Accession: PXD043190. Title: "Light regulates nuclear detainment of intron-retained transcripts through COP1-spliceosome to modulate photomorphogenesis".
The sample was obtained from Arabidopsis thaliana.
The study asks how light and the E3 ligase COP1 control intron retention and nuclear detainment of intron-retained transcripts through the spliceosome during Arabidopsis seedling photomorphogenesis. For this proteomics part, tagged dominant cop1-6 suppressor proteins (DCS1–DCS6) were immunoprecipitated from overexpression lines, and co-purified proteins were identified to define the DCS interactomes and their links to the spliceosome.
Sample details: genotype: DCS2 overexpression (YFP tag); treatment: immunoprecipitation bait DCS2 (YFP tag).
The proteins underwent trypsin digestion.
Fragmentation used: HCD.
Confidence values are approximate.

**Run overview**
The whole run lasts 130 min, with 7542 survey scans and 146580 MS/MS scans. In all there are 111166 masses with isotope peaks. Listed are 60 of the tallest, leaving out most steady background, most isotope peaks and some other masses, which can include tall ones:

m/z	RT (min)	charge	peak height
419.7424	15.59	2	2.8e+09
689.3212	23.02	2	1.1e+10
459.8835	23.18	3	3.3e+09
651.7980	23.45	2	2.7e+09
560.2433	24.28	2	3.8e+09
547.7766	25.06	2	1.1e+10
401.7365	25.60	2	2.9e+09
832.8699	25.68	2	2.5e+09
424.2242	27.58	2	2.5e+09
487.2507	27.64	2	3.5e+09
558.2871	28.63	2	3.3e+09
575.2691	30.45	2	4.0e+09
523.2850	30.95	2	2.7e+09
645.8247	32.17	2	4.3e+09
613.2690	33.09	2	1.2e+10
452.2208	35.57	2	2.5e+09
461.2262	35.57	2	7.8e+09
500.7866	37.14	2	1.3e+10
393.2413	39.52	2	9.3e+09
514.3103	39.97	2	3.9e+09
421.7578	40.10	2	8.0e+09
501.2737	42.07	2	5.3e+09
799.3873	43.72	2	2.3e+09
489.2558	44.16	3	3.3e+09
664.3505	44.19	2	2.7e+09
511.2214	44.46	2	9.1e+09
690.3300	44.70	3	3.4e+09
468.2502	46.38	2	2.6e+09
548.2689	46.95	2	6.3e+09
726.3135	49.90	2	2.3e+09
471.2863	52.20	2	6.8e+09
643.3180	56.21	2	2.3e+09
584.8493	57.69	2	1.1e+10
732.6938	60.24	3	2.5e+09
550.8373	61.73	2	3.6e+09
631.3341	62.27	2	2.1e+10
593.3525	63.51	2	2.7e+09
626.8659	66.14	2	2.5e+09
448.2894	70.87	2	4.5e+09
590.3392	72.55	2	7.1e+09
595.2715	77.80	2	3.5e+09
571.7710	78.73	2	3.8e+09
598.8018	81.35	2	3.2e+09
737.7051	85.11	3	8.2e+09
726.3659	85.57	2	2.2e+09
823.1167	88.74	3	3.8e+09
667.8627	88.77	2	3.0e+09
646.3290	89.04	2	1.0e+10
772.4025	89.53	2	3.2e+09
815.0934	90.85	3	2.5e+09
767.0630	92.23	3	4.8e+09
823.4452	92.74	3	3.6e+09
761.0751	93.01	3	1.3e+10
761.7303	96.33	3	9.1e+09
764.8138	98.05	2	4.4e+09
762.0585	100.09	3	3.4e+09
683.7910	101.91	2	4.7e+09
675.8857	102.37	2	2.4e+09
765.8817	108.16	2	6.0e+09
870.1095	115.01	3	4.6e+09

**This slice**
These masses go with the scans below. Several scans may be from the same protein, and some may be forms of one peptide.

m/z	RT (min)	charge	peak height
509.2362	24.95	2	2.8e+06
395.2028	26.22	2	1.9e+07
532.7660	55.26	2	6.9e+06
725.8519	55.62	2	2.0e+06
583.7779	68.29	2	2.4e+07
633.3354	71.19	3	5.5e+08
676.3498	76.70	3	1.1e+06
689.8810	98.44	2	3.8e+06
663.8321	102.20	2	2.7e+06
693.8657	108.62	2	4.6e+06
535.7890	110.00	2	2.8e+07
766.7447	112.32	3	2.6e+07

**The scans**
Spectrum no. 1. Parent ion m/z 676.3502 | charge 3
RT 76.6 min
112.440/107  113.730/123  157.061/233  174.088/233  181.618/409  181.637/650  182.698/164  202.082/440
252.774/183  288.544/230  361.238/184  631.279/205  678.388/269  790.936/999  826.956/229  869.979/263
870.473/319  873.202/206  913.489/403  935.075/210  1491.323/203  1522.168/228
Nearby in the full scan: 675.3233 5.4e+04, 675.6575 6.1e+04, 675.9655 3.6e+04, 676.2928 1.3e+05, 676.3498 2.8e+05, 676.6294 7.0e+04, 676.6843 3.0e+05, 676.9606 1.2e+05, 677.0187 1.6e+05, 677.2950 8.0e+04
Matched peaks: 361.238 -> y3, 790.936 -> y14++, 869.979 -> y16++, 913.489 -> y17++, 202.082 -> b2, 174.088 -> a2, 870.473 -> y16++ M+1
Call: NSSSAPEPERLDGVINTLK (uncertain)
Protein: Ubiquitin carboxyl-terminal hydrolase 26 (AT9943_LOCUS13164, A0A7G2ESJ4), if the peptide is right

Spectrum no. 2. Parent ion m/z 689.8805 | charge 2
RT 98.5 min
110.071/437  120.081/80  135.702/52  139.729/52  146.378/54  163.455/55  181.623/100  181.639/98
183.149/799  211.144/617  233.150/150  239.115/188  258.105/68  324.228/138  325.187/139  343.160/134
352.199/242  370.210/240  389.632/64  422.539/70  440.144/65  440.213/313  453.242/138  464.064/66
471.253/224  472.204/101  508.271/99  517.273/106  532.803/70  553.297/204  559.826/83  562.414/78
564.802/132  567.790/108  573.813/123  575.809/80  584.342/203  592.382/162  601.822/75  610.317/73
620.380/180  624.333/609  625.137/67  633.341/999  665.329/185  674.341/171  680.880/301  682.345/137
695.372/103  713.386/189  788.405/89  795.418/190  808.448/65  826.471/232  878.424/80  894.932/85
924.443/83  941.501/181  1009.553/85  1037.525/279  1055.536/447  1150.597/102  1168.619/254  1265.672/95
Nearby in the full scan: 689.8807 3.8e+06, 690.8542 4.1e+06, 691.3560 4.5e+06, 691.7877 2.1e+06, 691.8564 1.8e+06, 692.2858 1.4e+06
Matched peaks: 233.150 -> y2, 370.210 -> y3, 471.253 -> y4, 584.342 -> y5, 713.386 -> y6, 826.471 -> y7, 941.501 -> y8, 1055.536 -> y9, 1168.619 -> y10, 1265.672 -> y11, 633.341 -> y11++, 211.144 -> b2, 324.228 -> b3, 553.297 -> b5, 795.418 -> b7, 1009.553 -> b9, 573.813 -> b10++, 624.333 -> b11++, 352.199 -> y3-H2O, 453.242 -> y4-H2O, 695.372 -> y6-H2O, 808.448 -> y7-H2O, 1037.525 -> y9-H2O, 1150.597 -> y10-H2O, 575.809 -> y10-H2O++, 564.802 -> b10-H2O++, 183.149 -> a2, 680.880 -> prec-H2O++, 239.115 -> int TH, 325.187 -> int PLN, 343.160 -> int LND, 440.213 -> int PLND, 472.204 -> int NDLE, 682.345 -> int PLNDLE, 110.071 -> H immonium
Call: LPLNDLEITHTL (secure)
Protein: Protein NCA1 (NCA1, Q9M2V1)

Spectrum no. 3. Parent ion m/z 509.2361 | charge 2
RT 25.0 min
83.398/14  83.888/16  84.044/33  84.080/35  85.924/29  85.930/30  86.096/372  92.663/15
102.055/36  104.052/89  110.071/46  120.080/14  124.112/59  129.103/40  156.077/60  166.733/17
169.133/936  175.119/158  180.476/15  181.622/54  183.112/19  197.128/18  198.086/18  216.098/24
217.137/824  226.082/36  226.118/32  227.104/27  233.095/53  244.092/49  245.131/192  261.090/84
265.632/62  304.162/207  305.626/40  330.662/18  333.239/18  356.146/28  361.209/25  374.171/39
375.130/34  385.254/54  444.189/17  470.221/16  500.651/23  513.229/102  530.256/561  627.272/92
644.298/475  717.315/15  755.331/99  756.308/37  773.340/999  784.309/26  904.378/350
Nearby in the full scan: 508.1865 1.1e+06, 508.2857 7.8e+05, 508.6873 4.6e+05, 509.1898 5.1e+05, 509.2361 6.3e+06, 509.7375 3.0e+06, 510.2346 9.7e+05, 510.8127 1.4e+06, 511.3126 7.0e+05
Matched peaks: 175.119 -> y1, 304.162 -> y2, 530.256 -> y4, 265.632 -> y4++, 644.298 -> y5, 773.340 -> y6, 904.378 -> y7, 245.131 -> b2, 374.171 -> b3, 513.229 -> y4-NH3, 627.272 -> y5-NH3, 755.331 -> y6-H2O, 756.308 -> y6-NH3, 217.137 -> a2, 216.098 -> int EN-CO, 226.082 -> int EN-H2O, 227.104 -> int PE, 233.095 -> int ME-CO, 244.092 -> int EN, 261.090 -> int ME, 356.146 -> int PEE, 375.130 -> int MEN, 84.044 -> E-H2O immonium, 86.096 -> L/I immonium, 102.055 -> E immonium, 104.052 -> M immonium
Call: LMENPEER (secure)
Protein: hypothetical protein (AXX17_At1g61270, A0A178W1I8)

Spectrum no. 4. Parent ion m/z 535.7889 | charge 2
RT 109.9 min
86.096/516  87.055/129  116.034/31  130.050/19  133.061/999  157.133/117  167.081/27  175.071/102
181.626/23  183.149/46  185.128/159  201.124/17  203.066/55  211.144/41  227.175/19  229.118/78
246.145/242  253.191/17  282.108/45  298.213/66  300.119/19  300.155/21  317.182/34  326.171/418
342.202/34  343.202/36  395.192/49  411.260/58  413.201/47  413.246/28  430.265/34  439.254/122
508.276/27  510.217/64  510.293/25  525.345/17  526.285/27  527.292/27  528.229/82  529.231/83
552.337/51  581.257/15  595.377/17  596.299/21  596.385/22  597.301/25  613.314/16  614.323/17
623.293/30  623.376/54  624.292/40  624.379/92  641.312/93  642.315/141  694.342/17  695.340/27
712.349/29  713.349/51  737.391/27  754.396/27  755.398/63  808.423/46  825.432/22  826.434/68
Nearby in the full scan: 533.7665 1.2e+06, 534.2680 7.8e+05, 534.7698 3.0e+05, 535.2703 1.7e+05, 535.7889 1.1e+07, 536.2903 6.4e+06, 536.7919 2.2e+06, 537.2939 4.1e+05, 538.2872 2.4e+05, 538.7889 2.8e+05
Matched peaks: 133.061 -> y1, 246.145 -> y2, 825.432 -> b7, 116.034 -> y1-NH3, 229.118 -> y2-NH3, 808.423 -> b7-NH3, 86.096 -> L/I immonium, 87.055 -> N immonium
Call: DHGIRFVLN (favoured)
Protein: RPW8-like protein 2 (HR2, Q9SCS8), if the peptide is right

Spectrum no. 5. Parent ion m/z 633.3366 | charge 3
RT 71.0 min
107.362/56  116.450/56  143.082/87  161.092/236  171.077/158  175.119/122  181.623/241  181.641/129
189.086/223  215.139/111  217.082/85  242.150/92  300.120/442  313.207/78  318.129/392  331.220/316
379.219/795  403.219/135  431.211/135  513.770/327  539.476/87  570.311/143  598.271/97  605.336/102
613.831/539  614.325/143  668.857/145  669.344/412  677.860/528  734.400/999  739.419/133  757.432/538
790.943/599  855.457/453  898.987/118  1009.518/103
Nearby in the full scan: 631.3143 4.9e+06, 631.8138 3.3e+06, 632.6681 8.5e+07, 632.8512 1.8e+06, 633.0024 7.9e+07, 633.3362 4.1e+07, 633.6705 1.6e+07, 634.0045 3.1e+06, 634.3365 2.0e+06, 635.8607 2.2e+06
Matched peaks: 175.119 -> y1, 331.220 -> y2, 757.432 -> y6, 379.219 -> y6++, 513.770 -> y9++, 570.311 -> y10++, 613.831 -> y11++, 677.860 -> y12++, 734.400 -> y13++, 790.943 -> y14++, 855.457 -> y15++, 898.987 -> y16++, 189.086 -> b2, 318.129 -> b3, 431.211 -> b4, 739.419 -> y6-H2O, 668.857 -> y12-H2O++, 669.344 -> y12-NH3++, 171.077 -> b2-H2O, 300.120 -> b3-H2O, 1009.518 -> b10-NH3, 161.092 -> a2, 403.219 -> a4, 215.139 -> int TL, 217.082 -> int SE, 242.150 -> int IQ
Call: TSEIIQSLGPDPTLDRR (secure)
Protein: Ubiquitin carboxyl-terminal hydrolase 26 (AT9943_LOCUS13164, A0A7G2ESJ4)

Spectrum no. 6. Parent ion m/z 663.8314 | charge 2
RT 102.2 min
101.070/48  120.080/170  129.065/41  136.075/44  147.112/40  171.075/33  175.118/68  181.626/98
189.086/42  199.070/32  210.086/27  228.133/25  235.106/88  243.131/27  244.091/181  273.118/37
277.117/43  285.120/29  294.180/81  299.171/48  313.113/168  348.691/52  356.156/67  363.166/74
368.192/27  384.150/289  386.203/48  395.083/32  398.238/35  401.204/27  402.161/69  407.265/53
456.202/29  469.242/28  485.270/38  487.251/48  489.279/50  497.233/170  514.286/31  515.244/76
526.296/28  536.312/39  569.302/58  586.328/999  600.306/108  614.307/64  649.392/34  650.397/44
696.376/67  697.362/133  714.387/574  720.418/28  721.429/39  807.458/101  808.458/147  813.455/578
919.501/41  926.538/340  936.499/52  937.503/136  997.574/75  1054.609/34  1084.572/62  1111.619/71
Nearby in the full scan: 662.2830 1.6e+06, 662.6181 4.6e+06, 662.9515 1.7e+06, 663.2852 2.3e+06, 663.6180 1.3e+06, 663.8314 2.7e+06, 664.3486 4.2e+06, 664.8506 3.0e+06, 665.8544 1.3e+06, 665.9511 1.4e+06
Matched peaks: 147.112 -> y1, 294.180 -> y2, 407.265 -> y3, 649.392 -> y5, 807.458 -> y7, 936.499 -> y8, 129.065 -> b2, 244.091 -> b3, 101.070 -> a2, 120.080 -> F immonium
Call: AGDFESAIELFK (probable)
Protein: Small ribosomal subunit protein mS78 (rPPR3a) (At1g55890, Q9LG23)

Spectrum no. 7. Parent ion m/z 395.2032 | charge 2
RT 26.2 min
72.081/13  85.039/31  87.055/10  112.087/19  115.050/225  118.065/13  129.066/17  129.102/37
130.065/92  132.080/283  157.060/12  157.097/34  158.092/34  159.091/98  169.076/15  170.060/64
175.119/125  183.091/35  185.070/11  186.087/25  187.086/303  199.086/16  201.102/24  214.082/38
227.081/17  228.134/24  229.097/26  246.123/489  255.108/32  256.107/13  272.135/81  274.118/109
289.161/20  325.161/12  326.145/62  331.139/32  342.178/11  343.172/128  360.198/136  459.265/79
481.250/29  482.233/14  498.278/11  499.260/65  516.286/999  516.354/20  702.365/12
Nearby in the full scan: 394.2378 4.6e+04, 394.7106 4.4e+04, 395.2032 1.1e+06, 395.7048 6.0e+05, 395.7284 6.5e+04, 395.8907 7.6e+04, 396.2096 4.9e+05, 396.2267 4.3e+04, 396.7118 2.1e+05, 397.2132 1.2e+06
Matched peaks: 175.119 -> y1, 289.161 -> y2, 360.198 -> y3, 459.265 -> y4, 516.286 -> y5, 702.365 -> y6, 274.118 -> b2, 331.139 -> b3, 158.092 -> y1-NH3, 272.135 -> y2-NH3, 343.172 -> y3-NH3, 499.260 -> y5-NH3, 256.107 -> b2-H2O, 246.123 -> a2, 129.102 -> int GV-CO, 157.097 -> int GV, 186.087 -> int AN, 228.134 -> int GVA, 342.178 -> int GVAN, 72.081 -> V immonium, 87.055 -> N immonium, 112.087 -> R-NH3 immonium, 159.091 -> W immonium
Call: SWGVANR (secure)
Protein: Glutamine synthetase, chloroplastic/mitochondrial (GLN2, Q43127) (or a close relative)

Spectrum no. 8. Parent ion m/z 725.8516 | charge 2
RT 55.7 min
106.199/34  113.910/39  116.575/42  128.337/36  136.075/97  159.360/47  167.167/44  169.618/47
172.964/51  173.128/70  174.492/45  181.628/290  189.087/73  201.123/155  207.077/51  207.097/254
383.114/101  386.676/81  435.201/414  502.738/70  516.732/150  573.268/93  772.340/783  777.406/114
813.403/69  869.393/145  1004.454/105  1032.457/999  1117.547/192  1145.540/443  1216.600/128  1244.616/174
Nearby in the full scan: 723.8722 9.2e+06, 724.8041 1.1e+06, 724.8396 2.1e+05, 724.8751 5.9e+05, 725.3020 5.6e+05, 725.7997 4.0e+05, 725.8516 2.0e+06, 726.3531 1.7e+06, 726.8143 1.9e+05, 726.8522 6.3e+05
Matched peaks: 207.097 -> y2, 772.340 -> b7, 386.676 -> b7++, 869.393 -> b8, 435.201 -> b8++, 1032.457 -> b9, 516.732 -> b9++, 1145.540 -> b10, 1244.616 -> b11, 189.087 -> y2-H2O, 1117.547 -> a10, 173.128 -> int VT-CO, 201.123 -> int VT, 136.075 -> Y immonium
Call: RPASNMDPYIVTS (probable)
Protein: Glutamine synthetase, chloroplastic/mitochondrial (GLN2, Q43127) (or a close relative)

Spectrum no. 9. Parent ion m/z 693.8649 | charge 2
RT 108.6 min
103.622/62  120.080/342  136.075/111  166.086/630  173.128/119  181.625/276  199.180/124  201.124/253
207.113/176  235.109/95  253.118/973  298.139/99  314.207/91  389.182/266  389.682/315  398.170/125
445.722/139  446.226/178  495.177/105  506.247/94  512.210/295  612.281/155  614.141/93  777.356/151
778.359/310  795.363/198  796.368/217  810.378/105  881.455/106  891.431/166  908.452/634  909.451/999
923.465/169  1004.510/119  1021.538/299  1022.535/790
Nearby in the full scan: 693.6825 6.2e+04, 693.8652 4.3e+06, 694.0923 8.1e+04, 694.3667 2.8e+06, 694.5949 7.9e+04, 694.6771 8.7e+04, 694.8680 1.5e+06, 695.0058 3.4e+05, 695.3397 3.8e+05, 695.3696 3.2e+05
Matched peaks: nothing assigned
Call: unknown

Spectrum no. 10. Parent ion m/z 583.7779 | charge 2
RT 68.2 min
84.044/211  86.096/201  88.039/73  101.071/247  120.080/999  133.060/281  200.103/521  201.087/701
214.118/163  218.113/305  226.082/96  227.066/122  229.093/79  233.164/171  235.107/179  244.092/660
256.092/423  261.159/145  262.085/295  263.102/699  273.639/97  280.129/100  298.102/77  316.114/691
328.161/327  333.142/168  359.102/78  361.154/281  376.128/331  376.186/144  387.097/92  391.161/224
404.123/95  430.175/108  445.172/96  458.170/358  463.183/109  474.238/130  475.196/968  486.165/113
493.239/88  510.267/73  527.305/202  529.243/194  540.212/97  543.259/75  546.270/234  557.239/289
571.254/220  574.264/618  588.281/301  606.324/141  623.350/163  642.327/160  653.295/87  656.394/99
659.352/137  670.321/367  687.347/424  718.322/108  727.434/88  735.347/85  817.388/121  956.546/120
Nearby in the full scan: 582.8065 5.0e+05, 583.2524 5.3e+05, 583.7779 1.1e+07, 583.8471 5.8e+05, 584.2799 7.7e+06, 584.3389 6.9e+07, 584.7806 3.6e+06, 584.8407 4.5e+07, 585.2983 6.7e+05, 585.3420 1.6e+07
Matched peaks: 218.113 -> y2, 333.142 -> y3, 214.118 -> b2, 328.161 -> b3, 475.196 -> b4, 574.264 -> b5, 687.347 -> b6, 200.103 -> y2-H2O, 201.087 -> y2-NH3, 316.114 -> y3-NH3, 463.183 -> y4-NH3, 458.170 -> b4-NH3, 510.267 -> b5-CH4SO, 557.239 -> b5-NH3, 623.350 -> b6-CH4SO, 670.321 -> b6-NH3, 817.388 -> b7-NH3, 546.270 -> a5, 659.352 -> a6, 229.093 -> int NN, 233.164 -> int LF-CO, 235.107 -> int FD-CO, 244.092 -> int DQ, 261.159 -> int LF, 262.085 -> int NM(ox), 263.102 -> int FD, 361.154 -> int NM(ox)V, 376.128 -> int NNM(ox), 376.186 -> int LFD, 391.161 -> int FDQ, 474.238 -> int NM(ox)VL, 84.044 -> Q-NH3 immonium, 86.096 -> L/I immonium, 88.039 -> D immonium, 101.071 -> Q immonium, 120.080 -> F immonium
Call: VNNM(ox)VLFDQA (secure)
Protein: Small ribosomal subunit protein eS25w (RPS25E, Q9T029) (or a close relative)

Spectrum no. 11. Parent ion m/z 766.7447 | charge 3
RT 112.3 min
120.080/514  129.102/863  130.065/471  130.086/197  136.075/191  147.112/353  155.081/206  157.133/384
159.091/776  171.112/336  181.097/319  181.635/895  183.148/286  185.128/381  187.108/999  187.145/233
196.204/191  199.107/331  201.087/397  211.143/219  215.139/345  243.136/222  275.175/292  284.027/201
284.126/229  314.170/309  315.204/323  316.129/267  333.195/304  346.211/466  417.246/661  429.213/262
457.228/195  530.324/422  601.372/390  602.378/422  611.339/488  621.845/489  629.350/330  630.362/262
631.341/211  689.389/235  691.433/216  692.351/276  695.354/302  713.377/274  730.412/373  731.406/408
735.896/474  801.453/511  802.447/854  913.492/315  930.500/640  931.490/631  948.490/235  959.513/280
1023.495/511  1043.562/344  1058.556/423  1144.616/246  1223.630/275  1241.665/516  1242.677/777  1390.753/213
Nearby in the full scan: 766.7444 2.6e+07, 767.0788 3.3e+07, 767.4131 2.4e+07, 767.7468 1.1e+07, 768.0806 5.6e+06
Matched peaks: 147.112 -> y1, 275.175 -> y2, 346.211 -> y3, 417.246 -> y4, 530.324 -> y5, 601.372 -> y6, 730.412 -> y7, 801.453 -> y8, 930.500 -> y9, 1043.562 -> y10, 1144.616 -> y11, 1241.665 -> y12, 185.128 -> b2, 314.170 -> b3, 629.350 -> b6, 129.102 -> y1-H2O, 130.086 -> y1-NH3, 713.377 -> y7-NH3, 457.228 -> y9-NH3++, 611.339 -> b6-H2O, 157.133 -> a2, 429.213 -> int LWE, 159.091 -> W immonium, 1242.677 -> y12 M+1
Call: LAETTLLWEPTLEAEALAAQK (secure)
Protein: Glutamine synthetase, chloroplastic/mitochondrial (GLN2, Q43127)

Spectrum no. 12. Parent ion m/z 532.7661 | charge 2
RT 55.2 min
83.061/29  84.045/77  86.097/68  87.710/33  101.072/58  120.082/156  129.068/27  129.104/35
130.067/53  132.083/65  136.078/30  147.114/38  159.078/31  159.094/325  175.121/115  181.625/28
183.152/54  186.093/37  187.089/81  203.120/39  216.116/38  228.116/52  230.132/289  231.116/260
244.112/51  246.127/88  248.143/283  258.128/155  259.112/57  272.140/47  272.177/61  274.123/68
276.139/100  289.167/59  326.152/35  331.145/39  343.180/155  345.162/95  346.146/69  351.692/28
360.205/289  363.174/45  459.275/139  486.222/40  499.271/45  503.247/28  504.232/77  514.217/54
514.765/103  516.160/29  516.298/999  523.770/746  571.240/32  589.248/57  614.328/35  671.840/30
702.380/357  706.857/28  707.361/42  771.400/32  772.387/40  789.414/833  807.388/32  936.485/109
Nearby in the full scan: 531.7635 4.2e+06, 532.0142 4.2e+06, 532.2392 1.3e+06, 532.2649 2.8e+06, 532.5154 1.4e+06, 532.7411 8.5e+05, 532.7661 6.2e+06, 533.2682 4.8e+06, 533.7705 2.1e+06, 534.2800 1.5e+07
Compared with scan 7, the neutral mass is about 275.13 Da heavier. Recurring here: that scan's y1, y2, y3, y4, y5 and y6.
Matched peaks: 175.121 -> y1, 289.167 -> y2, 360.205 -> y3, 459.275 -> y4, 516.298 -> y5, 702.380 -> y6, 351.692 -> y6++, 789.414 -> y7, 936.485 -> y8, 276.139 -> b2, 363.174 -> b3, 272.140 -> y2-NH3, 499.271 -> y5-NH3, 343.180 -> y6-NH3++, 771.400 -> y7-H2O, 772.387 -> y7-NH3, 258.128 -> b2-H2O, 259.112 -> b2-NH3, 345.162 -> b3-H2O, 346.146 -> b3-NH3, 589.248 -> b5-NH3, 101.072 -> a1, 248.143 -> a2, 523.770 -> prec-H2O++, 216.116 -> int WG-CO, 244.112 -> int WG, 246.127 -> int SW-CO, 274.123 -> int SW, 331.145 -> int SWG, 84.045 -> Q-NH3 immonium, 120.082 -> F immonium, 159.094 -> W immonium
Call: QFSWGVANR (secure)
Protein: Glutamine synthetase, chloroplastic/mitochondrial (GLN2, Q43127)

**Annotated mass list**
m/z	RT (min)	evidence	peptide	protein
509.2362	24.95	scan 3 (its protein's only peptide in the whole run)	LMENPEER	hypothetical protein (A0A178W1I8) (rests on one peptide)
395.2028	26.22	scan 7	SWGVANR	GLN2 (or a close relative)
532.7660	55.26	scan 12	QFSWGVANR	GLN2
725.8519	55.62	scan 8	RPASNMDPYIVTS	GLN2 (or a close relative)
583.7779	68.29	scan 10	VNNM(ox)VLFDQA	RPS25E (or a close relative)
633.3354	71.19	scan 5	TSEIIQSLGPDPTLDRR	Ubiquitin carboxyl-terminal hydrolase 26 (A0A7G2ESJ4)
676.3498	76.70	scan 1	NSSSAPEPERLDGVINTLK (uncertain)	Ubiquitin carboxyl-terminal hydrolase 26 (A0A7G2ESJ4), if the peptide is right
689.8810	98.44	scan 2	LPLNDLEITHTL	NCA1
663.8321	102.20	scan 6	AGDFESAIELFK	At1g55890
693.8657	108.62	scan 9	unknown	-
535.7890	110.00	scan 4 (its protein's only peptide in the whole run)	DHGIRFVLN (uncertain)	HR2, if the peptide is right (rests on one peptide)
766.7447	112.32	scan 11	LAETTLLWEPTLEAEALAAQK	GLN2

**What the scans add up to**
- Scans 7, 8, 11 and 12: 4 peptides of Glutamine synthetase, chloroplastic/mitochondrial (GLN2, Q43127). These scans cover residues 361-369, 391-403 and 405-425 of its 430 residues. 2 of the peptides could also come from a close relative.